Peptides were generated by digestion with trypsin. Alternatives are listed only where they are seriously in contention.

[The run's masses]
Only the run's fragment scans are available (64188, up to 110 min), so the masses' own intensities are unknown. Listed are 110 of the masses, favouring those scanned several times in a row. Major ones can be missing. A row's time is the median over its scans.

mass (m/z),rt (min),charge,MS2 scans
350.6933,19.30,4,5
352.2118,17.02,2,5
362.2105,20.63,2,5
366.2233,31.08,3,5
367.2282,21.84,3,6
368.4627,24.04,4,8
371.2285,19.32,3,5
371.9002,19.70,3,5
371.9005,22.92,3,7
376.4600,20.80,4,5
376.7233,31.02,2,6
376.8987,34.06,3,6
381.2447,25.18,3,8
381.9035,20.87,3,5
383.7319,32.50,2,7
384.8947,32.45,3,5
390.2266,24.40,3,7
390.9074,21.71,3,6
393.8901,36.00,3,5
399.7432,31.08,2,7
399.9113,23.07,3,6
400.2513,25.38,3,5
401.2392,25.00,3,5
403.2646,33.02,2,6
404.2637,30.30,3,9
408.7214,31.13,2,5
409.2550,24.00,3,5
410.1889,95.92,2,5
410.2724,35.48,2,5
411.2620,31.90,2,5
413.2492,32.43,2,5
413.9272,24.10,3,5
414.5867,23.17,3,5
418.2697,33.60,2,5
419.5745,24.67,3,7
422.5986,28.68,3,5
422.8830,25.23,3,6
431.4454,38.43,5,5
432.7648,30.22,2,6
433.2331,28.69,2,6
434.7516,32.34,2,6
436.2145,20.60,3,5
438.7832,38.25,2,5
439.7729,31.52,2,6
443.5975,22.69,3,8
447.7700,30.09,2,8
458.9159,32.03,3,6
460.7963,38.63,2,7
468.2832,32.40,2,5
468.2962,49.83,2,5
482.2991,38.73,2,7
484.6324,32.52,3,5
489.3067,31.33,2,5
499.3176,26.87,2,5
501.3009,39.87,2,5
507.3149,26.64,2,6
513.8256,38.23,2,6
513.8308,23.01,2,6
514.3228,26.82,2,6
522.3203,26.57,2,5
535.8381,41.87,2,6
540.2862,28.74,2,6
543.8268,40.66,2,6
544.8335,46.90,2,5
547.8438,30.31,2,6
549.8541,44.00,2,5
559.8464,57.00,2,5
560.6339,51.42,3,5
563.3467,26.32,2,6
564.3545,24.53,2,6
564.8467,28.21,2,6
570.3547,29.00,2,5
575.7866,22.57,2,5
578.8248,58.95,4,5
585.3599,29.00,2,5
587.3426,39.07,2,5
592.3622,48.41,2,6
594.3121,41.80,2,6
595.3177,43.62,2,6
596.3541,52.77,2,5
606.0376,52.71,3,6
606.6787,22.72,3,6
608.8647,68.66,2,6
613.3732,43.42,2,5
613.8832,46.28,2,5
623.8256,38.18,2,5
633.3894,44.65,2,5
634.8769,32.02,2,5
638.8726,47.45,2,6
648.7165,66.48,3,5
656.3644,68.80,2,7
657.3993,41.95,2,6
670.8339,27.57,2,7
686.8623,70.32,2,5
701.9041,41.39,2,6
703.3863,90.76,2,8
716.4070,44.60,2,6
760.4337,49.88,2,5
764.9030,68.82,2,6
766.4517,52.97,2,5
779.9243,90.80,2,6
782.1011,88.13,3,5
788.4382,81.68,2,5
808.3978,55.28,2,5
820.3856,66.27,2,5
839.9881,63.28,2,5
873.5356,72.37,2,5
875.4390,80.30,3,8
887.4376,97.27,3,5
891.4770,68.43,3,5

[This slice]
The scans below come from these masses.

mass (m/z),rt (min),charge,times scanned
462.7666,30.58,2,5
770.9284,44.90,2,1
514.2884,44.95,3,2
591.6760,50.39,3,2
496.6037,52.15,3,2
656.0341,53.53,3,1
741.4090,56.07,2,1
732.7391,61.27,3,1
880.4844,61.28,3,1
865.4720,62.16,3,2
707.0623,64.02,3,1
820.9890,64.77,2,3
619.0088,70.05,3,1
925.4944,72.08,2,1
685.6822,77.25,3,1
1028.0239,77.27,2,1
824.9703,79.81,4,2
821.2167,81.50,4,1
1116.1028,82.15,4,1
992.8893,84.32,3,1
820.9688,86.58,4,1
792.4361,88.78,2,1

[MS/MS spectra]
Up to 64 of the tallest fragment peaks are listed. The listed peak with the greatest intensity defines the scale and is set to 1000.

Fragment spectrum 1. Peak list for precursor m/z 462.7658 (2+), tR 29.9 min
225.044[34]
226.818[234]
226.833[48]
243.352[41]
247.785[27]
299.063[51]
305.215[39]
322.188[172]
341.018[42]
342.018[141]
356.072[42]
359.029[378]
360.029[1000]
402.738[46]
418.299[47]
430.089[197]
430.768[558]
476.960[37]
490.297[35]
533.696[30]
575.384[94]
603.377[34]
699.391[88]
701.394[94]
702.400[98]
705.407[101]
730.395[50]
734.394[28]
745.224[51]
First choice: unidentified

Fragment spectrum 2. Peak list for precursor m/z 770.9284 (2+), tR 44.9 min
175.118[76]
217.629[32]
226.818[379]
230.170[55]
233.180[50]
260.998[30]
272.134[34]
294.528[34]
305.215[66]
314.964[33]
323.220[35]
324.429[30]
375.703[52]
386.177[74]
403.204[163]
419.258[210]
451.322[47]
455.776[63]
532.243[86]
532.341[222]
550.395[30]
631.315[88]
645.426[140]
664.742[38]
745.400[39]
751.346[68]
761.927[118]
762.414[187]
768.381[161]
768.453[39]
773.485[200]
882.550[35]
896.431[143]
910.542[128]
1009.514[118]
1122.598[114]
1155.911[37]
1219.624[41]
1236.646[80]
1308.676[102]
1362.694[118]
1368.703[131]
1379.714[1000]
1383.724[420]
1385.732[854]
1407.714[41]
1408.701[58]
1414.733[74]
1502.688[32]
First choice: [TMTpro]-NIIQHVENNR
Confidence: 99%
Explained peaks:
175.118[76] <y1>
217.629[32] <none>
226.818[379] <none>
230.170[55] <none>
233.180[50] <none>
260.998[30] <none>
272.134[34] <y2-17>
294.528[34] <none>
305.215[66] <whole tag>
314.964[33] <none>
323.220[35] <none>
324.429[30] <none>
375.703[52] <none>
386.177[74] <y3-17>
403.204[163] <y3>
419.258[210] <b1>
451.322[47] <none>
455.776[63] <b5^2+>
532.243[86] <y4>
532.341[222] <b2>
550.395[30] <none>
631.315[88] <y5>
645.426[140] <b3>
664.742[38] <none>
745.400[39] <none>
751.346[68] <y6-17>
761.927[118] <prec-18^2+>
762.414[187] <prec-17^2+>
768.381[161] <y6>
768.453[39] <none>
773.485[200] <b4>
882.550[35] <a5>
896.431[143] <y7>
910.542[128] <b5>
1009.514[118] <y8>
1122.598[114] <y9>
1155.911[37] <none>
1219.624[41] <none>
1236.646[80] <none>
1308.676[102] <none>
1362.694[118] <none>
1368.703[131] <none>
1379.714[1000] <none>
1383.724[420] <none>
1385.732[854] <none>
1407.714[41] <none>
1408.701[58] <none>
1414.733[74] <none>
1502.688[32] <none>

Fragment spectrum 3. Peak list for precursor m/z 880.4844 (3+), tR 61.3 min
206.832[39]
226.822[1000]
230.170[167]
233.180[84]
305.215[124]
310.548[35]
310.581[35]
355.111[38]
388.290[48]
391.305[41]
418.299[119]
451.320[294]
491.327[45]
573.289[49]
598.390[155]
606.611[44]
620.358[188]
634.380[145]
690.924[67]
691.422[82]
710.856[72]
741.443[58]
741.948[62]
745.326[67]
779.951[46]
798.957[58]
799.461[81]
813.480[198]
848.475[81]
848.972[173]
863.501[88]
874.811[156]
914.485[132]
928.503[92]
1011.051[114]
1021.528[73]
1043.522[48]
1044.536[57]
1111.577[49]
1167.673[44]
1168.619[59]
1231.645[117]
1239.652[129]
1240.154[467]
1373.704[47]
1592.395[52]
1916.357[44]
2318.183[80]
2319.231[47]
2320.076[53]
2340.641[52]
First choice: [TMTpro]-LSDK[TMTpro]SQLTDDDSQFK[TMTpro]
Confidence: 99%
Explained peaks:
206.832[39] <none>
226.822[1000] <none>
230.170[167] <none>
233.180[84] <none>
305.215[124] <whole tag>
310.548[35] <none>
310.581[35] <none>
355.111[38] <none>
388.290[48] <none>
391.305[41] <none>
418.299[119] <b1>
451.320[294] <y1>
491.327[45] <none>
573.289[49] <none>
598.390[155] <y2>
606.611[44] <none>
620.358[188] <b3>
634.380[145] <b6^2+>
690.924[67] <b7^2+>
691.422[82] <b7^2+ isotope>
710.856[72] <none>
741.443[58] <b8^2+>
741.948[62] <b8^2+ isotope>
745.326[67] <none>
779.951[46] <none>
798.957[58] <b9^2+>
799.461[81] <b9^2+ isotope>
813.480[198] <y4>
848.475[81] <none>
848.972[173] <none>
863.501[88] <none>
874.811[156] <prec-17^3+>
914.485[132] <none>
928.503[92] <y5>
1011.051[114] <none>
1021.528[73] <b13^2+>
1043.522[48] <none>
1044.536[57] <none>
1111.577[49] <y14^2+>
1167.673[44] <none>
1168.619[59] <none>
1231.645[117] <none>
1239.652[129] <none>
1240.154[467] <none>
1373.704[47] <none>
1592.395[52] <none>
1916.357[44] <none>
2318.183[80] <none>
2319.231[47] <none>
2320.076[53] <none>
2340.641[52] <none>

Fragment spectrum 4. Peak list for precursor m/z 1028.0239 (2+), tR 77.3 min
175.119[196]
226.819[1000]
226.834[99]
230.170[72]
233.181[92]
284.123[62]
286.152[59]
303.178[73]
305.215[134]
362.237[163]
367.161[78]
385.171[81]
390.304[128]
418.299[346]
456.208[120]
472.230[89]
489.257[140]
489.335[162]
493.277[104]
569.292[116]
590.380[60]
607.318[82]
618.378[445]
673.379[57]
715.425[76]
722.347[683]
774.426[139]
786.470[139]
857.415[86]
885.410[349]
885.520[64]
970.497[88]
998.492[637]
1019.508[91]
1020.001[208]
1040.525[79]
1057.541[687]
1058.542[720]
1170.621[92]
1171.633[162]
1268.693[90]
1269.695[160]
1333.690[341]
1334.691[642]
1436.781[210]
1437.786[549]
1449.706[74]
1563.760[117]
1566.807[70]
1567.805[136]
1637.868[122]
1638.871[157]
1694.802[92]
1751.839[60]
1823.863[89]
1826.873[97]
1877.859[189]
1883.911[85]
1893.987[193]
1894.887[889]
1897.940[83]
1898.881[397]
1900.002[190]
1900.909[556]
First choice: [TMTpro]-GMNDYLPGETAIWQR
Confidence: 90%
Explained peaks:
175.119[196] <y1>
226.819[1000] <none>
226.834[99] <none>
230.170[72] <none>
233.181[92] <none>
284.123[62] <int PGE>
286.152[59] <y2-17>
303.178[73] <y2>
305.215[134] <whole tag>
362.237[163] <b1>
367.161[78] <none>
385.171[81] <int PGET>
390.304[128] <none>
418.299[346] <none>
456.208[120] <int PGETA>
472.230[89] <y3-17>
489.257[140] <y3>
489.335[162] <none>
493.277[104] <b2>
569.292[116] <int PGETAI>
590.380[60] <none>
607.318[82] <b3>
618.378[445] <none>
673.379[57] <y5>
715.425[76] <none>
722.347[683] <b4>
774.426[139] <y6>
786.470[139] <none>
857.415[86] <a5>
885.410[349] <b5>
885.520[64] <none>
970.497[88] <a6>
998.492[637] <b6>
1019.508[91] <prec-17^2+>
1020.001[208] <prec-17^2+ isotope>
1040.525[79] <y9-17>
1057.541[687] <y9>
1058.542[720] <y9 isotope>
1170.621[92] <y10>
1171.633[162] <none>
1268.693[90] <none>
1269.695[160] <none>
1333.690[341] <y11>
1334.691[642] <none>
1436.781[210] <none>
1437.786[549] <none>
1449.706[74] <none>
1563.760[117] <none>
1566.807[70] <none>
1567.805[136] <none>
1637.868[122] <none>
1638.871[157] <none>
1694.802[92] <none>
1751.839[60] <none>
1823.863[89] <none>
1826.873[97] <none>
1877.859[189] <none>
1883.911[85] <none>
1893.987[193] <none>
1894.887[889] <none>
1897.940[83] <none>
1898.881[397] <none>
1900.002[190] <none>
1900.909[556] <none>
Likely interfering peptide: [TMTpro]-LAEPAPTGEQLQNILR [z=2] - 489.335 b2; 618.378 b3; 786.470 b5; 1268.693 y11; 1436.781 y13

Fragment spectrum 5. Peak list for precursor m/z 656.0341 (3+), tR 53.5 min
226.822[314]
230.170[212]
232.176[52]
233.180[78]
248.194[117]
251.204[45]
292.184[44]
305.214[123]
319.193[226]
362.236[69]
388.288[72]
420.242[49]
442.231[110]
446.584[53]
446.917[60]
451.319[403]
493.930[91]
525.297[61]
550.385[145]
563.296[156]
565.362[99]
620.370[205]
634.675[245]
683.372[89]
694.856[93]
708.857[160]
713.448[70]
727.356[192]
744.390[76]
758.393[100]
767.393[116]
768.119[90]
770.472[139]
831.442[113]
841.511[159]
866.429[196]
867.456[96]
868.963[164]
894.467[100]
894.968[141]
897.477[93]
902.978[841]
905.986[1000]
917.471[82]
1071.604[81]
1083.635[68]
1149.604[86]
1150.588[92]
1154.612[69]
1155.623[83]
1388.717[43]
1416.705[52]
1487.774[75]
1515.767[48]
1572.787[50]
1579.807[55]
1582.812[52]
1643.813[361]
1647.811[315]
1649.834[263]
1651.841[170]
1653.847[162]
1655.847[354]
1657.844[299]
First choice: [TMTpro]-GYSDRIEAGYVK[TMTpro]
Confidence: 99%
Explained peaks:
226.822[314] <none>
230.170[212] <none>
232.176[52] <none>
233.180[78] <none>
248.194[117] <none>
251.204[45] <none>
292.184[44] <none>
305.214[123] <whole tag>
319.193[226] <none>
362.236[69] <b1>
388.288[72] <none>
420.242[49] <none>
442.231[110] <b5^2+>
446.584[53] <none>
446.917[60] <none>
451.319[403] <y1>
493.930[91] <none>
525.297[61] <b2>
550.385[145] <y2>
563.296[156] <b7^2+>
565.362[99] <none>
620.370[205] <y8^2+>
634.675[245] <none>
683.372[89] <none>
694.856[93] <none>
708.857[160] <b10^2+>
713.448[70] <y3>
727.356[192] <b4>
744.390[76] <none>
758.393[100] <b11^2+>
767.393[116] <none>
768.119[90] <none>
770.472[139] <y4>
831.442[113] <none>
841.511[159] <y5>
866.429[196] <b5-17>
867.456[96] <none>
868.963[164] <none>
894.467[100] <none>
894.968[141] <none>
897.477[93] <none>
902.978[841] <none>
905.986[1000] <none>
917.471[82] <none>
1071.604[81] <none>
1083.635[68] <y7>
1149.604[86] <none>
1150.588[92] <none>
1154.612[69] <none>
1155.623[83] <none>
1388.717[43] <a10>
1416.705[52] <b10>
1487.774[75] <a11>
1515.767[48] <b11>
1572.787[50] <none>
1579.807[55] <none>
1582.812[52] <none>
1643.813[361] <none>
1647.811[315] <none>
1649.834[263] <none>
1651.841[170] <none>
1653.847[162] <none>
1655.847[354] <none>
1657.844[299] <none>

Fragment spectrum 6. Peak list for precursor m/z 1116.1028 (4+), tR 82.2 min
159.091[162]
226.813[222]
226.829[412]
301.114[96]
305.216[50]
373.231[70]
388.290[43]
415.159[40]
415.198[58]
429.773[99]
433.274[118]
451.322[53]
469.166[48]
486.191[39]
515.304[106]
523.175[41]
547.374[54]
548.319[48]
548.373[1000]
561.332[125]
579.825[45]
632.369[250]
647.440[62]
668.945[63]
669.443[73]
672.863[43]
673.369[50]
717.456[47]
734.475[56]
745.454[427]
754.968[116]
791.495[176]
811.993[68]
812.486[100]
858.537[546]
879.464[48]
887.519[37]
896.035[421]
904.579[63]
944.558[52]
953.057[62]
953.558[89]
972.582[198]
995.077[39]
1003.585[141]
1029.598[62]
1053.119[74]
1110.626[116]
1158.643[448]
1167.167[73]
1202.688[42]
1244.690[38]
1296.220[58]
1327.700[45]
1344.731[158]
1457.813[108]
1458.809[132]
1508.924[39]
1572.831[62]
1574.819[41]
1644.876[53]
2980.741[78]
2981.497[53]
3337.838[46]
First choice: [TMTpro]-QQALINGEWLDANNGEAIDVTNPANGDK[TMTpro]LGSVPK[TMTpro]
Confidence: 99%
Explained peaks:
159.091[162] <immonium W>
226.813[222] <none>
226.829[412] <none>
301.114[96] <int NGE>
305.216[50] <whole tag>
373.231[70] <none>
388.290[43] <none>
415.159[40] <int DANN>
415.198[58] <int WLD>
429.773[99] <none>
433.274[118] <b1>
451.322[53] <y1>
469.166[48] <none>
486.191[39] <none>
515.304[106] <none>
523.175[41] <none>
547.374[54] <none>
548.319[48] <none>
548.373[1000] <y2>
561.332[125] <b2>
579.825[45] <none>
632.369[250] <b3>
647.440[62] <y3>
668.945[63] <y7^2+>
669.443[73] <y7^2+ isotope>
672.863[43] <none>
673.369[50] <none>
717.456[47] <a4>
734.475[56] <y4>
745.454[427] <b4>
754.968[116] <y9^2+>
791.495[176] <y5>
811.993[68] <y10^2+>
812.486[100] <none>
858.537[546] <b5>
879.464[48] <none>
887.519[37] <y12-17^2+>
896.035[421] <y12^2+>
904.579[63] <y6>
944.558[52] <none>
953.057[62] <y13^2+>
953.558[89] <y13^2+ isotope>
972.582[198] <b6>
995.077[39] <y14-17^2+>
1003.585[141] <y14^2+>
1029.598[62] <b7>
1053.119[74] <y15^2+>
1110.626[116] <y16^2+>
1158.643[448] <b8>
1167.167[73] <y17^2+>
1202.688[42] <y18^2+>
1244.690[38] <none>
1296.220[58] <none>
1327.700[45] <b9-17>
1344.731[158] <b9>
1457.813[108] <b10>
1458.809[132] <b10 isotope>
1508.924[39] <y9>
1572.831[62] <b11>
1574.819[41] <none>
1644.876[53] <none>
2980.741[78] <none>
2981.497[53] <none>
3337.838[46] <none>

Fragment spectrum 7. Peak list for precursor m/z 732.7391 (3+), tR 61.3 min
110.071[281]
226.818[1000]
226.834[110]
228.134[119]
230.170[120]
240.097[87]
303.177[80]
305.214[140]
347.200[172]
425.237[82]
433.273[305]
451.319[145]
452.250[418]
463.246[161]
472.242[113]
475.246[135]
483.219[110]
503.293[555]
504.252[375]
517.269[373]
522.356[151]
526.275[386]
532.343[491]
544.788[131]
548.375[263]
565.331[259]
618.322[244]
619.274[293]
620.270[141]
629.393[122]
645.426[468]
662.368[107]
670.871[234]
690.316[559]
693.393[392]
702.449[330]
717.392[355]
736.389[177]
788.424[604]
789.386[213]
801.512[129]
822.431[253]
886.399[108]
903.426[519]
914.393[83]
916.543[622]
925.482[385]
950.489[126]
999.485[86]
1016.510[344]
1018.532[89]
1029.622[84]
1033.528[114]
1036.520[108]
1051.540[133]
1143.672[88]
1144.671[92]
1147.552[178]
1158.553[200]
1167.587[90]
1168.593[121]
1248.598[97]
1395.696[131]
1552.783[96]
First choice: [TMTpro]-QVIGVDINQHAVDTINR
Confidence: 99%
Explained peaks:
110.071[281] <immonium H>
226.818[1000] <none>
226.834[110] <none>
228.134[119] <none>
230.170[120] <none>
240.097[87] <none>
303.177[80] <none>
305.214[140] <whole tag>
347.200[172] <none>
425.237[82] <none>
433.273[305] <b1>
451.319[145] <none>
452.250[418] <none>
463.246[161] <y8^2+>
472.242[113] <none>
475.246[135] <none>
483.219[110] <none>
503.293[555] <y4>
504.252[375] <none>
517.269[373] <none>
522.356[151] <none>
526.275[386] <none>
532.343[491] <b2>
544.788[131] <none>
548.375[263] <none>
565.331[259] <none>
618.322[244] <y5>
619.274[293] <none>
620.270[141] <none>
629.393[122] <none>
645.426[468] <b3>
662.368[107] <none>
670.871[234] <none>
690.316[559] <none>
693.393[392] <none>
702.449[330] <b4>
717.392[355] <y6>
736.389[177] <none>
788.424[604] <y7>
789.386[213] <none>
801.512[129] <b5>
822.431[253] <none>
886.399[108] <none>
903.426[519] <none>
914.393[83] <none>
916.543[622] <b6>
925.482[385] <y8>
950.489[126] <none>
999.485[86] <none>
1016.510[344] <none>
1018.532[89] <none>
1029.622[84] <b7>
1033.528[114] <none>
1036.520[108] <y9-17>
1051.540[133] <none>
1143.672[88] <b8>
1144.671[92] <b8 isotope>
1147.552[178] <none>
1158.553[200] <none>
1167.587[90] <y10>
1168.593[121] <y10 isotope>
1248.598[97] <none>
1395.696[131] <y12>
1552.783[96] <none>
Likely interfering peptide: [TMTpro]-M[Oxidation]IQEQTMLNVADNSGAR [z=3] - 303.177 y3; 504.252 y5; 565.331 b2; 690.316 y7; 693.393 b3; 789.386 y8; 822.431 b4; 903.426 y9; 950.489 b5; 1016.510 y10; 1051.540 b6; 1147.552 y11; 1248.598 y12

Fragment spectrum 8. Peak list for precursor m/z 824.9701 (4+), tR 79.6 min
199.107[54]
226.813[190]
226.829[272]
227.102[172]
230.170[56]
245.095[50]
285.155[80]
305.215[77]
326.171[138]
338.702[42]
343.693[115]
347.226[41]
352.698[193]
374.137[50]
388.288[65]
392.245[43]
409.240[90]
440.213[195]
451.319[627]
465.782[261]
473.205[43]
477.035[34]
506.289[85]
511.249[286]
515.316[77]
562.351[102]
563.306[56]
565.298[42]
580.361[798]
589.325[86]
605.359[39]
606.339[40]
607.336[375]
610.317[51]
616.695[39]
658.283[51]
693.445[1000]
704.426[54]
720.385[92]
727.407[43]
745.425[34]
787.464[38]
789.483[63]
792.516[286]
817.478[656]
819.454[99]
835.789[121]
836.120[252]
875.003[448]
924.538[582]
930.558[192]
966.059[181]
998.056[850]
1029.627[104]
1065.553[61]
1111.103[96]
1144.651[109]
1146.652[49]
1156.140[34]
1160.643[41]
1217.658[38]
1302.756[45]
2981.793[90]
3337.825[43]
First choice: [TMTpro]-SNTPILVDGK[TMTpro]DVM[Oxidation]PEVNAVLEK[TMTpro]
Confidence: 50%
Alternatives: [TMTpro]-SNTPIIVDGK[TMTpro]DVM[Oxidation]PEVNAVLEK[TMTpro] [50%]
Explained peaks (first sequence):
199.107[54] <int TP>
226.813[190] <none>
226.829[272] <none>
227.102[172] <int PE>
230.170[56] <none>
245.095[50] <int M[Oxidation]P>
285.155[80] <int VNA>
305.215[77] <whole tag>
326.171[138] <int PEV>
338.702[42] <none>
343.693[115] <none>
347.226[41] <y3^2+>
352.698[193] <none>
374.137[50] <int M[Oxidation]PE>
388.288[65] <none>
392.245[43] <b1>
409.240[90] <none>
440.213[195] <int PEVN>
451.319[627] <y1>
465.782[261] <none>
473.205[43] <int VM[Oxidation]PE>
477.035[34] <none>
506.289[85] <b2>
511.249[286] <int PEVNA>
515.316[77] <none>
562.351[102] <y2-18>
563.306[56] <none>
565.298[42] <none>
580.361[798] <y2>
589.325[86] <b3-18>
605.359[39] <int DGK[TMTpro]>
606.339[40] <none>
607.336[375] <b3>
610.317[51] <int PEVNAV>
616.695[39] <none>
658.283[51] <none>
693.445[1000] <y3>
704.426[54] <int VDGK[TMTpro]>
720.385[92] <int DGK[TMTpro]D>
727.407[43] <none>
745.425[34] <none>
787.464[38] <none>
789.483[63] <a5>
792.516[286] <y4>
817.478[656] <b5>
819.454[99] <none>
835.789[121] <none>
836.120[252] <none>
875.003[448] <b11^2+>
924.538[582] <b12^2+>
930.558[192] <b6>
966.059[181] <none>
998.056[850] <b13^2+>
1029.627[104] <b7>
1065.553[61] <none>
1111.103[96] <b15^2+>
1144.651[109] <b8>
1146.652[49] <none>
1156.140[34] <none>
1160.643[41] <b16^2+>
1217.658[38] <b17^2+>
1302.756[45] <y9>
2981.793[90] <none>
3337.825[43] <none>

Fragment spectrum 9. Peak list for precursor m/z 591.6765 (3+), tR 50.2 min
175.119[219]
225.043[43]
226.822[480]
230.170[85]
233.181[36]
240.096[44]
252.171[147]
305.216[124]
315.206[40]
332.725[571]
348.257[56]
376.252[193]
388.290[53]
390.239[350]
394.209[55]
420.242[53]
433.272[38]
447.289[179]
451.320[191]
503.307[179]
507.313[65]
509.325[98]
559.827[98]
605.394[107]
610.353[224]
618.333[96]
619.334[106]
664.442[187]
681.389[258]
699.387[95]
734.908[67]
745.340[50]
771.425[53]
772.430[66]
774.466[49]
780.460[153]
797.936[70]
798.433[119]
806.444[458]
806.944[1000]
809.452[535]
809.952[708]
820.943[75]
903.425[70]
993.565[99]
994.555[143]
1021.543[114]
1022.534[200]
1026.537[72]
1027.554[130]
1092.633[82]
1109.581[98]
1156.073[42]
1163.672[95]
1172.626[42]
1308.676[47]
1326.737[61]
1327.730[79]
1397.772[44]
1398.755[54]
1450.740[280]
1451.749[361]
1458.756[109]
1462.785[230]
First choice: [TMTpro]-AAYAVVDDGK[TMTpro]R
Confidence: 99%
Explained peaks:
175.119[219] <y1>
225.043[43] <none>
226.822[480] <none>
230.170[85] <none>
233.181[36] <none>
240.096[44] <none>
252.171[147] <none>
305.216[124] <whole tag>
315.206[40] <none>
332.725[571] <y3^2+>
348.257[56] <a1>
376.252[193] <b1>
388.290[53] <none>
390.239[350] <y4^2+>
394.209[55] <none>
420.242[53] <none>
433.272[38] <none>
447.289[179] <b2>
451.320[191] <none>
503.307[179] <none>
507.313[65] <none>
509.325[98] <none>
559.827[98] <none>
605.394[107] <none>
610.353[224] <b3>
618.333[96] <none>
619.334[106] <none>
664.442[187] <y3>
681.389[258] <b4>
699.387[95] <y10^2+>
734.908[67] <none>
745.340[50] <none>
771.425[53] <none>
772.430[66] <none>
774.466[49] <none>
780.460[153] <b5>
797.936[70] <none>
798.433[119] <none>
806.444[458] <none>
806.944[1000] <none>
809.452[535] <none>
809.952[708] <none>
820.943[75] <none>
903.425[70] <none>
993.565[99] <y6>
994.555[143] <b7>
1021.543[114] <none>
1022.534[200] <none>
1026.537[72] <none>
1027.554[130] <none>
1092.633[82] <y7>
1109.581[98] <b8>
1156.073[42] <none>
1163.672[95] <y8>
1172.626[42] <none>
1308.676[47] <none>
1326.737[61] <y9>
1327.730[79] <y9 isotope>
1397.772[44] <y10>
1398.755[54] <none>
1450.740[280] <none>
1451.749[361] <none>
1458.756[109] <none>
1462.785[230] <none>

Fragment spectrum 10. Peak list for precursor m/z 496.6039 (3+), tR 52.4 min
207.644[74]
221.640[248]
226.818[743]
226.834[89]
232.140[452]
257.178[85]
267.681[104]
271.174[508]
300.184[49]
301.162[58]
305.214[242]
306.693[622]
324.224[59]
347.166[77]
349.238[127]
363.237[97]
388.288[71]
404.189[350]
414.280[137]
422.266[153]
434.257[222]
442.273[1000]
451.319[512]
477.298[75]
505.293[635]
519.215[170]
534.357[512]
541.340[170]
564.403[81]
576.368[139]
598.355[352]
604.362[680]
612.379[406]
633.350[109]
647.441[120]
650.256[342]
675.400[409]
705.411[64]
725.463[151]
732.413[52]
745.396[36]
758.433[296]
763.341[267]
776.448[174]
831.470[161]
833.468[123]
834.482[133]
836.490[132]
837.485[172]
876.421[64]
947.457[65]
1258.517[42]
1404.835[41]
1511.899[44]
First choice: [TMTpro]-HVAIIMDGN[Deamidated]GR
Confidence: 99%
Explained peaks:
207.644[74] <none>
221.640[248] <b1^2+>
226.818[743] <none>
226.834[89] <none>
232.140[452] <y2>
257.178[85] <none>
267.681[104] <none>
271.174[508] <b2^2+>
300.184[49] <none>
301.162[58] <none>
305.214[242] <whole tag>
306.693[622] <b3^2+>
324.224[59] <none>
347.166[77] <y3>
349.238[127] <none>
363.237[97] <b4^2+>
388.288[71] <none>
404.189[350] <y4>
414.280[137] <a1>
422.266[153] <none>
434.257[222] <none>
442.273[1000] <b1>
451.319[512] <none>
477.298[75] <none>
505.293[635] <none>
519.215[170] <y5>
534.357[512] <none>
541.340[170] <b2>
564.403[81] <none>
576.368[139] <none>
598.355[352] <none>
604.362[680] <none>
612.379[406] <b3>
633.350[109] <none>
647.441[120] <none>
650.256[342] <y6>
675.400[409] <none>
705.411[64] <none>
725.463[151] <b4>
732.413[52] <none>
745.396[36] <none>
758.433[296] <none>
763.341[267] <y7>
776.448[174] <none>
831.470[161] <none>
833.468[123] <none>
834.482[133] <none>
836.490[132] <none>
837.485[172] <none>
876.421[64] <y8>
947.457[65] <y9>
1258.517[42] <none>
1404.835[41] <none>
1511.899[44] <none>

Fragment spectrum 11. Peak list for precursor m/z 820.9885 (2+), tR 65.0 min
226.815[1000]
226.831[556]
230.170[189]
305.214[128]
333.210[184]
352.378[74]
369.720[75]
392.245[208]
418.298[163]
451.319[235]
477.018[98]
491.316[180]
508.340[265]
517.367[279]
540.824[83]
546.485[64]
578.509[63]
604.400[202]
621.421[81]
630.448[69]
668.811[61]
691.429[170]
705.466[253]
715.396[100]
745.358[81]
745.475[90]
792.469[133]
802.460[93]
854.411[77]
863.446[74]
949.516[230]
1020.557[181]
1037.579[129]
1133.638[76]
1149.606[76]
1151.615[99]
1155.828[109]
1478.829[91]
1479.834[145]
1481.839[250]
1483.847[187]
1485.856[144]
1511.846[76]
First choice: [TMTpro]-SVLSEEALGK[TMTpro]
Confidence: 99%
Explained peaks:
226.815[1000] <none>
226.831[556] <none>
230.170[189] <none>
305.214[128] <whole tag>
333.210[184] <none>
352.378[74] <none>
369.720[75] <none>
392.245[208] <b1>
418.298[163] <none>
451.319[235] <y1>
477.018[98] <none>
491.316[180] <b2>
508.340[265] <y2>
517.367[279] <none>
540.824[83] <none>
546.485[64] <none>
578.509[63] <none>
604.400[202] <b3>
621.421[81] <y3>
630.448[69] <none>
668.811[61] <none>
691.429[170] <b4>
705.466[253] <none>
715.396[100] <none>
745.358[81] <none>
745.475[90] <none>
792.469[133] <none>
802.460[93] <b5-18>
854.411[77] <none>
863.446[74] <none>
949.516[230] <b6>
1020.557[181] <b7>
1037.579[129] <y7>
1133.638[76] <b8>
1149.606[76] <none>
1151.615[99] <none>
1155.828[109] <none>
1478.829[91] <none>
1479.834[145] <none>
1481.839[250] <none>
1483.847[187] <none>
1485.856[144] <none>
1511.846[76] <none>

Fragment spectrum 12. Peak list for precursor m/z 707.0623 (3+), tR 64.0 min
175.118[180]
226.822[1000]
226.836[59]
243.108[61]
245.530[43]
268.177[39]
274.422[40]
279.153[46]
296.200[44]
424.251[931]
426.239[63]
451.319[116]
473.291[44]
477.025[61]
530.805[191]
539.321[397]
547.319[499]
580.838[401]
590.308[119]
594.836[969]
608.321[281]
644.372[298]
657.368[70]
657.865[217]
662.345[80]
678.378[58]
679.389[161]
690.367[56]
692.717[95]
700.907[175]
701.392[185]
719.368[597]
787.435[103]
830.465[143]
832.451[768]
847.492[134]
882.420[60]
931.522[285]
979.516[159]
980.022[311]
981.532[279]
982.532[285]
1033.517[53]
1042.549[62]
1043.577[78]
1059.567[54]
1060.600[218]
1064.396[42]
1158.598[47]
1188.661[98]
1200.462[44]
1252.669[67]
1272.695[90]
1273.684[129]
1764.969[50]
First choice: [TMTpro]-RGTLDVNQVIGDTTAVR
Confidence: 99%
Explained peaks:
175.118[180] <y1>
226.822[1000] <none>
226.836[59] <none>
243.108[61] <int NQ>
245.530[43] <none>
268.177[39] <none>
274.422[40] <none>
279.153[46] <none>
296.200[44] <none>
424.251[931] <b5^2+>
426.239[63] <none>
451.319[116] <none>
473.291[44] <none>
477.025[61] <none>
530.805[191] <b7^2+>
539.321[397] <none>
547.319[499] <y5>
580.838[401] <none>
590.308[119] <none>
594.836[969] <b8^2+>
608.321[281] <none>
644.372[298] <b9^2+>
657.368[70] <none>
657.865[217] <none>
662.345[80] <y6>
678.378[58] <none>
679.389[161] <none>
690.367[56] <none>
692.717[95] <none>
700.907[175] <b10^2+>
701.392[185] <prec-17^3+>
719.368[597] <y7>
787.435[103] <none>
830.465[143] <b5-17>
832.451[768] <y8>
847.492[134] <b5>
882.420[60] <none>
931.522[285] <y9>
979.516[159] <none>
980.022[311] <none>
981.532[279] <none>
982.532[285] <none>
1033.517[53] <none>
1042.549[62] <y10-17>
1043.577[78] <b7-17>
1059.567[54] <y10>
1060.600[218] <b7>
1064.396[42] <none>
1158.598[47] <none>
1188.661[98] <b8>
1200.462[44] <none>
1252.669[67] <none>
1272.695[90] <y12>
1273.684[129] <none>
1764.969[50] <none>

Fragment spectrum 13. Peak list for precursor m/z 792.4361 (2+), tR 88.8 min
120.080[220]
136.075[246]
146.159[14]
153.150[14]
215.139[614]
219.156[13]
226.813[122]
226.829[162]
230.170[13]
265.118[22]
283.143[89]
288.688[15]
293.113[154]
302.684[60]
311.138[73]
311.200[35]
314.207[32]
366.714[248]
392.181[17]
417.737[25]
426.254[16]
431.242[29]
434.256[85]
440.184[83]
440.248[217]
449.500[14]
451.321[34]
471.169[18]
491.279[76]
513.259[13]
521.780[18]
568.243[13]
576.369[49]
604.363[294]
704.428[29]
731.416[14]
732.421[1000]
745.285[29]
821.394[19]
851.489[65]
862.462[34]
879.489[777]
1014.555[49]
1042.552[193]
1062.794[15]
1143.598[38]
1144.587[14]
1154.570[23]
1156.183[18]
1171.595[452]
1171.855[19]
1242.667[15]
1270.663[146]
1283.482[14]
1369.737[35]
First choice: [TMTpro]-EGLQFYEVVPV
Confidence: 99%
Explained peaks:
120.080[220] <immonium F>
136.075[246] <immonium Y>
146.159[14] <none>
153.150[14] <none>
215.139[614] <y2>
219.156[13] <none>
226.813[122] <none>
226.829[162] <none>
230.170[13] <none>
265.118[22] <int YE-28>
283.143[89] <int FY-28>
288.688[15] <none>
293.113[154] <int YE>
302.684[60] <none>
311.138[73] <int FY>
311.200[35] <none>
314.207[32] <y3>
366.714[248] <none>
392.181[17] <int YEV>
417.737[25] <none>
426.254[16] <none>
431.242[29] <none>
434.256[85] <b1>
440.184[83] <int FYE>
440.248[217] <none>
449.500[14] <none>
451.321[34] <none>
471.169[18] <none>
491.279[76] <b2>
513.259[13] <none>
521.780[18] <none>
568.243[13] <int QFYE>
576.369[49] <a3>
604.363[294] <b3>
704.428[29] <a4>
731.416[14] <none>
732.421[1000] <b4>
745.285[29] <none>
821.394[19] <none>
851.489[65] <a5>
862.462[34] <b5-17>
879.489[777] <b5>
1014.555[49] <a6>
1042.552[193] <b6>
1062.794[15] <none>
1143.598[38] <a7>
1144.587[14] <none>
1154.570[23] <b7-17>
1156.183[18] <none>
1171.595[452] <b7>
1171.855[19] <none>
1242.667[15] <a8>
1270.663[146] <b8>
1283.482[14] <none>
1369.737[35] <b9>

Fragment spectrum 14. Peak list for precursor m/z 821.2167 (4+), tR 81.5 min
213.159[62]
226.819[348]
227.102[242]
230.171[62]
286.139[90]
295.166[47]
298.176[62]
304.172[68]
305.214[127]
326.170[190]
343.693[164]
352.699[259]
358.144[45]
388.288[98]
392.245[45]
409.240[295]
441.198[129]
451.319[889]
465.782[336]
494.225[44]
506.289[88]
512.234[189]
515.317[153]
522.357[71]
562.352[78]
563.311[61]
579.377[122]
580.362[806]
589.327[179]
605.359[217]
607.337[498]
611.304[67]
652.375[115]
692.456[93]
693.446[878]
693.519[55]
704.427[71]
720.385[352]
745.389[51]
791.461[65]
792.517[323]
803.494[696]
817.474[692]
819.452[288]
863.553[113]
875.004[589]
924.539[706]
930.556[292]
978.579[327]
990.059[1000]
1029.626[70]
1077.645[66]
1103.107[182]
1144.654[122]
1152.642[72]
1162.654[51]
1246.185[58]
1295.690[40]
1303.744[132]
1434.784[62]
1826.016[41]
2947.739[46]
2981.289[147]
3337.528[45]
First choice: [TMTpro]-SNTPILVDGK[TMTpro]DVMPEVN[Deamidated]AVLEK[TMTpro]
Confidence: 50%
Alternatives: [TMTpro]-SNTPIIVDGK[TMTpro]DVMPEVN[Deamidated]AVLEK[TMTpro] [50%]
Explained peaks (first sequence):
213.159[62] <int LV>
226.819[348] <none>
227.102[242] <int PE>
230.171[62] <none>
286.139[90] <int VN[Deamidated]A>
295.166[47] <none>
298.176[62] <none>
304.172[68] <none>
305.214[127] <whole tag>
326.170[190] <int PEV>
343.693[164] <none>
352.699[259] <none>
358.144[45] <int MPE>
388.288[98] <none>
392.245[45] <b1>
409.240[295] <none>
441.198[129] <int PEVN[Deamidated]>
451.319[889] <y1>
465.782[336] <none>
494.225[44] <none>
506.289[88] <b2>
512.234[189] <int PEVN[Deamidated]A>
515.317[153] <none>
522.357[71] <none>
562.352[78] <y2-18>
563.311[61] <none>
579.377[122] <none>
580.362[806] <y2>
589.327[179] <b3-18>
605.359[217] <int DGK[TMTpro]>
607.337[498] <b3>
611.304[67] <int PEVN[Deamidated]AV>
652.375[115] <y9^2+>
692.456[93] <none>
693.446[878] <y3>
693.519[55] <none>
704.427[71] <int VDGK[TMTpro]>
720.385[352] <int DGK[TMTpro]D>
745.389[51] <none>
791.461[65] <none>
792.517[323] <y4>
803.494[696] <none>
817.474[692] <b5>
819.452[288] <none>
863.553[113] <y5>
875.004[589] <b11^2+>
924.539[706] <b12^2+>
930.556[292] <b6>
978.579[327] <y6>
990.059[1000] <b13^2+>
1029.626[70] <b7>
1077.645[66] <y7>
1103.107[182] <b15^2+>
1144.654[122] <b8>
1152.642[72] <b16^2+>
1162.654[51] <none>
1246.185[58] <none>
1295.690[40] <none>
1303.744[132] <y9>
1434.784[62] <y10>
1826.016[41] <none>
2947.739[46] <none>
2981.289[147] <none>
3337.528[45] <none>

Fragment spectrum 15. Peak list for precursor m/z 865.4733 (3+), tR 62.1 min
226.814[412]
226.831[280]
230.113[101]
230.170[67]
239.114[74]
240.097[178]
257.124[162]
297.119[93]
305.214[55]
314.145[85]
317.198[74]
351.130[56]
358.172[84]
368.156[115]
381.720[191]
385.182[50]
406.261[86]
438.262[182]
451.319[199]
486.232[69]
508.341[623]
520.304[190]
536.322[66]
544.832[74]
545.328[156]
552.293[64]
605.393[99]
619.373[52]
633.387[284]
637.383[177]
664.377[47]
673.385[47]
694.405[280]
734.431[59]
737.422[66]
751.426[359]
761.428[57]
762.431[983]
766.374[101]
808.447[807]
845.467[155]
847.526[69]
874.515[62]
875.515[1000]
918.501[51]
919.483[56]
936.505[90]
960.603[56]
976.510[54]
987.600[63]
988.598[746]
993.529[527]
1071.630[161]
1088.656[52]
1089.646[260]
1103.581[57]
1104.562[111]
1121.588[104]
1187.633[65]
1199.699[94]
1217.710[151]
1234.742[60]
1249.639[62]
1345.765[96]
First choice: [TMTpro]-TNIELLTQQQQGQGGGEGK[TMTpro]
Confidence: 99%
Explained peaks:
226.814[412] <none>
226.831[280] <none>
230.113[101] <int TQ>
230.170[67] <none>
239.114[74] <none>
240.097[178] <none>
257.124[162] <int QQ>
297.119[93] <none>
305.214[55] <whole tag>
314.145[85] <int QQG>
317.198[74] <none>
351.130[56] <none>
358.172[84] <int TQQ>
368.156[115] <none>
381.720[191] <none>
385.182[50] <int QQQ>
406.261[86] <b1>
438.262[182] <none>
451.319[199] <y1>
486.232[69] <int TQQQ>
508.341[623] <y2>
520.304[190] <b2>
536.322[66] <none>
544.832[74] <none>
545.328[156] <none>
552.293[64] <y9-18^2+>
605.393[99] <a3>
619.373[52] <y3-18>
633.387[284] <b3>
637.383[177] <y3>
664.377[47] <none>
673.385[47] <none>
694.405[280] <y4>
734.431[59] <a4>
737.422[66] <none>
751.426[359] <y5>
761.428[57] <none>
762.431[983] <b4>
766.374[101] <none>
808.447[807] <y6>
845.467[155] <none>
847.526[69] <none>
874.515[62] <none>
875.515[1000] <b5>
918.501[51] <y7-18>
919.483[56] <y7-17>
936.505[90] <y7>
960.603[56] <a6>
976.510[54] <y8-17>
987.600[63] <none>
988.598[746] <b6>
993.529[527] <y8>
1071.630[161] <b7-18>
1088.656[52] <none>
1089.646[260] <b7>
1103.581[57] <y9-18>
1104.562[111] <y9-17>
1121.588[104] <y9>
1187.633[65] <none>
1199.699[94] <b8-18>
1217.710[151] <b8>
1234.742[60] <none>
1249.639[62] <y10>
1345.765[96] <b9>

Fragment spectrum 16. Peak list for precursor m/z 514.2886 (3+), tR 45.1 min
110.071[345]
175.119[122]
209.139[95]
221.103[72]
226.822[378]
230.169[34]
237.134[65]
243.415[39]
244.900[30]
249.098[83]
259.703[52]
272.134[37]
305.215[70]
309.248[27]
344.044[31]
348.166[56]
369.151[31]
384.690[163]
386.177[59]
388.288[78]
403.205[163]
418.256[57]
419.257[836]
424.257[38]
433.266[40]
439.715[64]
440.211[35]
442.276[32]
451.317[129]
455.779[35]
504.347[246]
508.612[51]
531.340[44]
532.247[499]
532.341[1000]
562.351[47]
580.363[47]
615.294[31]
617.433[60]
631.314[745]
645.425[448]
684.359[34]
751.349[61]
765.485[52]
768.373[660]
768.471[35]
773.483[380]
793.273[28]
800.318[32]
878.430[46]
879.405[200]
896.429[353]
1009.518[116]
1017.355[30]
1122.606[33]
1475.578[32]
The same neutral mass as scan 2, in a different charge state and at about the same time. Shared peaks include that scan's y1, y3, y4, y5, y6, y7, y8 and y9.
First choice: [TMTpro]-NIIQHVENNR
Confidence: 99%
Explained peaks:
110.071[345] <immonium H>
175.119[122] <y1>
209.139[95] <int HV-28>
221.103[72] <none>
226.822[378] <none>
230.169[34] <none>
237.134[65] <int HV>
243.415[39] <none>
244.900[30] <none>
249.098[83] <none>
259.703[52] <none>
272.134[37] <y2-17>
305.215[70] <whole tag>
309.248[27] <none>
344.044[31] <none>
348.166[56] <none>
369.151[31] <none>
384.690[163] <y6^2+>
386.177[59] <y3-17>
388.288[78] <none>
403.205[163] <y3>
418.256[57] <none>
419.257[836] <b1>
424.257[38] <none>
433.266[40] <none>
439.715[64] <y7-18^2+>
440.211[35] <y7-17^2+>
442.276[32] <none>
451.317[129] <none>
455.779[35] <b5^2+>
504.347[246] <a2>
508.612[51] <prec-17^3+>
531.340[44] <none>
532.247[499] <y4>
532.341[1000] <b2>
562.351[47] <none>
580.363[47] <none>
615.294[31] <none>
617.433[60] <a3>
631.314[745] <y5>
645.425[448] <b3>
684.359[34] <none>
751.349[61] <y6-17>
765.485[52] <none>
768.373[660] <y6>
768.471[35] <none>
773.483[380] <b4>
793.273[28] <none>
800.318[32] <none>
878.430[46] <y7-18>
879.405[200] <y7-17>
896.429[353] <y7>
1009.518[116] <y8>
1017.355[30] <none>
1122.606[33] <y9>
1475.578[32] <none>

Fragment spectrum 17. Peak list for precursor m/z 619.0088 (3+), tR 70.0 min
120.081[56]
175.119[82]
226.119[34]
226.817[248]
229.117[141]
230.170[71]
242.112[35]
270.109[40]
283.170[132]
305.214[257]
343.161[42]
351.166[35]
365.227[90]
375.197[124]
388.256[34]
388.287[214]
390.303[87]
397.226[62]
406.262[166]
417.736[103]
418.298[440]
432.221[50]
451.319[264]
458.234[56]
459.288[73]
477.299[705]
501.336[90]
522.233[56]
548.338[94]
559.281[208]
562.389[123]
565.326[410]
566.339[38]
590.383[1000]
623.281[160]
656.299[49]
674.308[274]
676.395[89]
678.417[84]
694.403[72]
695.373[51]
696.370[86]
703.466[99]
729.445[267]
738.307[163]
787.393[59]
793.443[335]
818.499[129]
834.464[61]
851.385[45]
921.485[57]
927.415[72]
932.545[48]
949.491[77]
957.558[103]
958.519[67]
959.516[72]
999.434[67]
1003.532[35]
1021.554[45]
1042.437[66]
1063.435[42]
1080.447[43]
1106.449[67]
First choice: [TMTpro]-IM[Oxidation]IDLDGT[Dehydrated]ENK[TMTpro]
Confidence: 85%
Alternatives: anything else [15%]
Explained peaks:
120.081[56] <none>
175.119[82] <none>
226.119[34] <none>
226.817[248] <none>
229.117[141] <none>
230.170[71] <none>
242.112[35] <none>
270.109[40] <int GT[Dehydrated]E>
283.170[132] <none>
305.214[257] <whole tag>
343.161[42] <none>
351.166[35] <none>
365.227[90] <none>
375.197[124] <none>
388.256[34] <none>
388.287[214] <none>
390.303[87] <a1>
397.226[62] <none>
406.262[166] <none>
417.736[103] <y5^2+>
418.298[440] <b1>
432.221[50] <none>
451.319[264] <y1>
458.234[56] <none>
459.288[73] <none>
477.299[705] <none>
501.336[90] <b2-64>
522.233[56] <none>
548.338[94] <y2-17>
559.281[208] <none>
562.389[123] <none>
565.326[410] <none>
566.339[38] <none>
590.383[1000] <none>
623.281[160] <none>
656.299[49] <none>
674.308[274] <none>
676.395[89] <y3-18>
678.417[84] <b3>
694.403[72] <y3>
695.373[51] <none>
696.370[86] <none>
703.466[99] <none>
729.445[267] <b4-64>
738.307[163] <none>
787.393[59] <none>
793.443[335] <b4>
818.499[129] <none>
834.464[61] <y5>
851.385[45] <none>
921.485[57] <none>
927.415[72] <none>
932.545[48] <none>
949.491[77] <y6>
957.558[103] <b6-64>
958.519[67] <none>
959.516[72] <none>
999.434[67] <none>
1003.532[35] <none>
1021.554[45] <b6>
1042.437[66] <none>
1063.435[42] <none>
1080.447[43] <none>
1106.449[67] <none>

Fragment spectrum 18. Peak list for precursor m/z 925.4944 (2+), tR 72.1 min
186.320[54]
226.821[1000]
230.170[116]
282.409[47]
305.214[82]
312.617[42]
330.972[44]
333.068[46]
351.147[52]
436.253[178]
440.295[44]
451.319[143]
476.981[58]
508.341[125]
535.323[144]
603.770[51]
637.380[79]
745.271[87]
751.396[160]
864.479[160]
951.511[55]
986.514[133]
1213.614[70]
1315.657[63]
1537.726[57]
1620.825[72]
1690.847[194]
First choice: [TMTpro]-MVSEISFDEGK[TMTpro]
Confidence: 99%
Explained peaks:
186.320[54] <none>
226.821[1000] <none>
230.170[116] <none>
282.409[47] <none>
305.214[82] <whole tag>
312.617[42] <none>
330.972[44] <none>
333.068[46] <none>
351.147[52] <none>
436.253[178] <b1>
440.295[44] <none>
451.319[143] <y1>
476.981[58] <none>
508.341[125] <y2>
535.323[144] <b2>
603.770[51] <none>
637.380[79] <y3>
745.271[87] <none>
751.396[160] <b4>
864.479[160] <b5>
951.511[55] <b6>
986.514[133] <y6>
1213.614[70] <b8>
1315.657[63] <y9>
1537.726[57] <none>
1620.825[72] <none>
1690.847[194] <none>

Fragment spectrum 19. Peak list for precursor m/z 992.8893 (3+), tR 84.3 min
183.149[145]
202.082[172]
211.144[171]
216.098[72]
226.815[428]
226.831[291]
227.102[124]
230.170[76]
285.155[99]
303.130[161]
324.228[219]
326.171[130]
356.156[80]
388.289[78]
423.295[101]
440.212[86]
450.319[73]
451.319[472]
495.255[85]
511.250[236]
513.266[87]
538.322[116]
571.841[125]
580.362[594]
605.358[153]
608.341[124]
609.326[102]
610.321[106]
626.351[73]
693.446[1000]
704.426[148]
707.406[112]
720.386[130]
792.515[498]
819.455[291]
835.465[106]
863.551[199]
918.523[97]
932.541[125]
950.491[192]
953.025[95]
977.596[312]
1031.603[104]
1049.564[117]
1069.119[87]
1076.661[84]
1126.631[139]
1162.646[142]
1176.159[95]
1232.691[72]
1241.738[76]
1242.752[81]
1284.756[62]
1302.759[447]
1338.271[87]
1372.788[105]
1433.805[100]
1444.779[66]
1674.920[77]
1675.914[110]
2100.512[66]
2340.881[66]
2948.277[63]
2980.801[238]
First choice: SNTPILVDGK[TMTpro]DVMPEVNAVLEK[TMTpro]
Confidence: 50%
Alternatives: SNTPIIVDGK[TMTpro]DVMPEVNAVLEK[TMTpro] [50%]
Explained peaks (first sequence):
183.149[145] <int PI-28>
202.082[172] <b2>
211.144[171] <int PI>
216.098[72] <int NT>
226.815[428] <none>
226.831[291] <none>
227.102[124] <int PE>
230.170[76] <none>
285.155[99] <int VNA>
303.130[161] <b3>
324.228[219] <int PIL>
326.171[130] <int PEV>
356.156[80] <none>
388.289[78] <none>
423.295[101] <int PILV>
440.212[86] <int PEVN>
450.319[73] <none>
451.319[472] <y1>
495.255[85] <b5-18>
511.250[236] <int PEVNA>
513.266[87] <b5>
538.322[116] <int PILVD>
571.841[125] <none>
580.362[594] <y2>
605.358[153] <int DGK[TMTpro]>
608.341[124] <b6-18>
609.326[102] <b6-17>
610.321[106] <int PEVNAV>
626.351[73] <b6>
693.446[1000] <y3>
704.426[148] <int VDGK[TMTpro]>
707.406[112] <b7-18>
720.386[130] <int DGK[TMTpro]D>
792.515[498] <y4>
819.455[291] <none>
835.465[106] <none>
863.551[199] <y5>
918.523[97] <none>
932.541[125] <none>
950.491[192] <none>
953.025[95] <none>
977.596[312] <y6>
1031.603[104] <y13-18^2+>
1049.564[117] <none>
1069.119[87] <y14^2+>
1076.661[84] <y7>
1126.631[139] <y15^2+>
1162.646[142] <none>
1176.159[95] <y16^2+>
1232.691[72] <y17^2+>
1241.738[76] <none>
1242.752[81] <none>
1284.756[62] <y9-18>
1302.759[447] <y9>
1338.271[87] <none>
1372.788[105] <none>
1433.805[100] <y10>
1444.779[66] <none>
1674.920[77] <none>
1675.914[110] <none>
2100.512[66] <none>
2340.881[66] <none>
2948.277[63] <none>
2980.801[238] <none>

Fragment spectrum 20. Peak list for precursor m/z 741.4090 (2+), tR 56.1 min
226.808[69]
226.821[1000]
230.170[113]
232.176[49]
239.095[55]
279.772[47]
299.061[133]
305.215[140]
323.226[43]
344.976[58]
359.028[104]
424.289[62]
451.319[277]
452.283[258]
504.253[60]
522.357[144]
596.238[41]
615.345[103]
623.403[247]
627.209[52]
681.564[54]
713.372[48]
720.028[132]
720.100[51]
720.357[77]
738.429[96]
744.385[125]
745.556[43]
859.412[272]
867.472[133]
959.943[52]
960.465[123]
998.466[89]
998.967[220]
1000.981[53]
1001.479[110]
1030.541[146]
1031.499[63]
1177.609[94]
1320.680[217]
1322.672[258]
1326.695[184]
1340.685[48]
First choice: [TMTpro]-FYEDTAK[TMTpro]
Confidence: 99%
Explained peaks:
226.808[69] <none>
226.821[1000] <none>
230.170[113] <none>
232.176[49] <none>
239.095[55] <none>
279.772[47] <none>
299.061[133] <none>
305.215[140] <whole tag>
323.226[43] <none>
344.976[58] <none>
359.028[104] <none>
424.289[62] <a1>
451.319[277] <y1>
452.283[258] <b1>
504.253[60] <none>
522.357[144] <y2>
596.238[41] <none>
615.345[103] <b2>
623.403[247] <y3>
627.209[52] <none>
681.564[54] <none>
713.372[48] <none>
720.028[132] <none>
720.100[51] <none>
720.357[77] <none>
738.429[96] <y4>
744.385[125] <b3>
745.556[43] <none>
859.412[272] <b4>
867.472[133] <y5>
959.943[52] <none>
960.465[123] <b5>
998.466[89] <none>
998.967[220] <none>
1000.981[53] <none>
1001.479[110] <none>
1030.541[146] <y6>
1031.499[63] <b6>
1177.609[94] <none>
1320.680[217] <none>
1322.672[258] <none>
1326.695[184] <none>
1340.685[48] <none>

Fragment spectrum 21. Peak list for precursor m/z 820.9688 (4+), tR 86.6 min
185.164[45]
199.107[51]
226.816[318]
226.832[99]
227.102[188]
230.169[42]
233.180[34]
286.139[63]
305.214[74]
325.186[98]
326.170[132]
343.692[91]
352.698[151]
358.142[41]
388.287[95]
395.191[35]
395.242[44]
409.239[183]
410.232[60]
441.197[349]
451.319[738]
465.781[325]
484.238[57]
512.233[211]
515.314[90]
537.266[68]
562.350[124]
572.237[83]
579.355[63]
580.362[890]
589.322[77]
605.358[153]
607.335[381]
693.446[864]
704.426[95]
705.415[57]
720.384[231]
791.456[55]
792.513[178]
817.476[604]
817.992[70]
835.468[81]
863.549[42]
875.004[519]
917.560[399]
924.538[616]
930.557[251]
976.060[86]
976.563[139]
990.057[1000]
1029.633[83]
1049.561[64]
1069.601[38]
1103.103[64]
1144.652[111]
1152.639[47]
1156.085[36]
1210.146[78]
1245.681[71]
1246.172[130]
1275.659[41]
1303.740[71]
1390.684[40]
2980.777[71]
First choice: [TMTpro]-SNTPILVDGK[TMTpro]DVMPEVNAVLEK[TMTpro]
Confidence: 50%
Alternatives: [TMTpro]-SNTPIIVDGK[TMTpro]DVMPEVNAVLEK[TMTpro] [50%]
Explained peaks (first sequence):
185.164[45] <none>
199.107[51] <int TP>
226.816[318] <none>
226.832[99] <none>
227.102[188] <int PE>
230.169[42] <none>
233.180[34] <none>
286.139[63] <none>
305.214[74] <whole tag>
325.186[98] <none>
326.170[132] <int PEV>
343.692[91] <none>
352.698[151] <none>
358.142[41] <int MPE>
388.287[95] <none>
395.191[35] <none>
395.242[44] <none>
409.239[183] <none>
410.232[60] <none>
441.197[349] <none>
451.319[738] <y1>
465.781[325] <none>
484.238[57] <none>
512.233[211] <none>
515.314[90] <none>
537.266[68] <none>
562.350[124] <y2-18>
572.237[83] <none>
579.355[63] <none>
580.362[890] <y2>
589.322[77] <b3-18>
605.358[153] <int DGK[TMTpro]>
607.335[381] <b3>
693.446[864] <y3>
704.426[95] <int VDGK[TMTpro]>
705.415[57] <none>
720.384[231] <int DGK[TMTpro]D>
791.456[55] <none>
792.513[178] <y4>
817.476[604] <b5>
817.992[70] <none>
835.468[81] <none>
863.549[42] <y5>
875.004[519] <b11^2+>
917.560[399] <none>
924.538[616] <b12^2+>
930.557[251] <b6>
976.060[86] <none>
976.563[139] <none>
990.057[1000] <b13^2+>
1029.633[83] <b7>
1049.561[64] <none>
1069.601[38] <none>
1103.103[64] <b15^2+>
1144.652[111] <b8>
1152.639[47] <b16^2+>
1156.085[36] <none>
1210.146[78] <none>
1245.681[71] <none>
1246.172[130] <none>
1275.659[41] <none>
1303.740[71] <none>
1390.684[40] <none>
2980.777[71] <none>

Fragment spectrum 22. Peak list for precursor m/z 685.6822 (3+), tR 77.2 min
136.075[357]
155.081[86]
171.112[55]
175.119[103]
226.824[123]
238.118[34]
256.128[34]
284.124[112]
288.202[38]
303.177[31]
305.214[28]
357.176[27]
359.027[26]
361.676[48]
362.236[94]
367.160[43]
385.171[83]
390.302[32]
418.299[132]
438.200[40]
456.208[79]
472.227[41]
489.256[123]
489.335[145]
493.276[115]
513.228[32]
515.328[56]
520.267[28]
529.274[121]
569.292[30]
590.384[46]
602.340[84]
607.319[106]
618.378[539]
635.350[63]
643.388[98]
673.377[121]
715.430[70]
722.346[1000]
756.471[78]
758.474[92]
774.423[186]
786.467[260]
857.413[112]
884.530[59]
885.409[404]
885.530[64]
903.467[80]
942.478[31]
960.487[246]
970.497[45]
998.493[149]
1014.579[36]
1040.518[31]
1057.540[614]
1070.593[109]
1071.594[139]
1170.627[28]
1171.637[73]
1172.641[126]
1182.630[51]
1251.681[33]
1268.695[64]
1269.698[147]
The same neutral mass as scan 4, in a different charge state and at about the same time. The peaks in common include scan 4's b6, y1, y2, y3, y5, y6, y9 and y10.
First choice: [TMTpro]-GMNDYLPGETAIWQR
Confidence: 99%
Explained peaks:
136.075[357] <immonium Y>
155.081[86] <int PG>
171.112[55] <none>
175.119[103] <y1>
226.824[123] <none>
238.118[34] <none>
256.128[34] <none>
284.124[112] <int PGE>
288.202[38] <none>
303.177[31] <y2>
305.214[28] <whole tag>
357.176[27] <none>
359.027[26] <none>
361.676[48] <none>
362.236[94] <b1>
367.160[43] <none>
385.171[83] <int PGET>
390.302[32] <none>
418.299[132] <none>
438.200[40] <none>
456.208[79] <int PGETA>
472.227[41] <y3-17>
489.256[123] <y3>
489.335[145] <none>
493.276[115] <b2>
513.228[32] <none>
515.328[56] <none>
520.267[28] <y9-18^2+>
529.274[121] <y9^2+>
569.292[30] <int PGETAI>
590.384[46] <none>
602.340[84] <y4>
607.319[106] <b3>
618.378[539] <none>
635.350[63] <none>
643.388[98] <none>
673.377[121] <y5>
715.430[70] <none>
722.346[1000] <b4>
756.471[78] <none>
758.474[92] <none>
774.423[186] <y6>
786.467[260] <none>
857.413[112] <a5>
884.530[59] <none>
885.409[404] <b5>
885.530[64] <none>
903.467[80] <y7>
942.478[31] <y8-18>
960.487[246] <y8>
970.497[45] <a6>
998.493[149] <b6>
1014.579[36] <none>
1040.518[31] <y9-17>
1057.540[614] <y9>
1070.593[109] <none>
1071.594[139] <none>
1170.627[28] <y10>
1171.637[73] <none>
1172.641[126] <none>
1182.630[51] <none>
1251.681[33] <none>
1268.695[64] <none>
1269.698[147] <none>
Likely interfering peptide: [TMTpro]-LAEPAPTGEQLQNILR [z=3] - 288.202 y2; 489.335 b2; 515.328 y4; 618.378 b3; 643.388 y5; 715.430 b4; 756.471 y6; 786.467 b5; 884.530 y7; 1070.593 y9; 1171.637 y10; 1268.695 y11

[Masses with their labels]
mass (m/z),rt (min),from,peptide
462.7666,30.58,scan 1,unlabelled
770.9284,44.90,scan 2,[TMTpro]-NIIQHVENNR
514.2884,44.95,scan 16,[TMTpro]-NIIQHVENNR
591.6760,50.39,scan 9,[TMTpro]-AAYAVVDDGK[TMTpro]R
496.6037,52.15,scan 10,[TMTpro]-HVAIIMDGN[Deamidated]GR
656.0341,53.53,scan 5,[TMTpro]-GYSDRIEAGYVK[TMTpro]
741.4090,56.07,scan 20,[TMTpro]-FYEDTAK[TMTpro]
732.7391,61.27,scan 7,[TMTpro]-QVIGVDINQHAVDTINR
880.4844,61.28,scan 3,[TMTpro]-LSDK[TMTpro]SQLTDDDSQFK[TMTpro]
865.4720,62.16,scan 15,[TMTpro]-TNIELLTQQQQGQGGGEGK[TMTpro]
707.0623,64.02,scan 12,[TMTpro]-RGTLDVNQVIGDTTAVR
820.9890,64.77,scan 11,[TMTpro]-SVLSEEALGK[TMTpro]
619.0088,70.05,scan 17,[TMTpro]-IM[Oxidation]IDLDGT[Dehydrated]ENK[TMTpro]
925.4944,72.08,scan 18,[TMTpro]-MVSEISFDEGK[TMTpro]
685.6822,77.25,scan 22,[TMTpro]-GMNDYLPGETAIWQR
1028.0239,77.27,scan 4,[TMTpro]-GMNDYLPGETAIWQR
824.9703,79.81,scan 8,[TMTpro]-SNTPILVDGK[TMTpro]DVM[Oxidation]PEVNAVLEK[TMTpro] (I or L uncertain)
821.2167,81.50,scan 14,[TMTpro]-SNTPILVDGK[TMTpro]DVMPEVN[Deamidated]AVLEK[TMTpro] (I or L uncertain)
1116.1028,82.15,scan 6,[TMTpro]-QQALINGEWLDANNGEAIDVTNPANGDK[TMTpro]LGSVPK[TMTpro]
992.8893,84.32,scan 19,SNTPILVDGK[TMTpro]DVMPEVNAVLEK[TMTpro] (I or L uncertain)
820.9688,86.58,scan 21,[TMTpro]-SNTPILVDGK[TMTpro]DVMPEVNAVLEK[TMTpro] (I or L uncertain)
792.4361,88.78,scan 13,[TMTpro]-EGLQFYEVVPV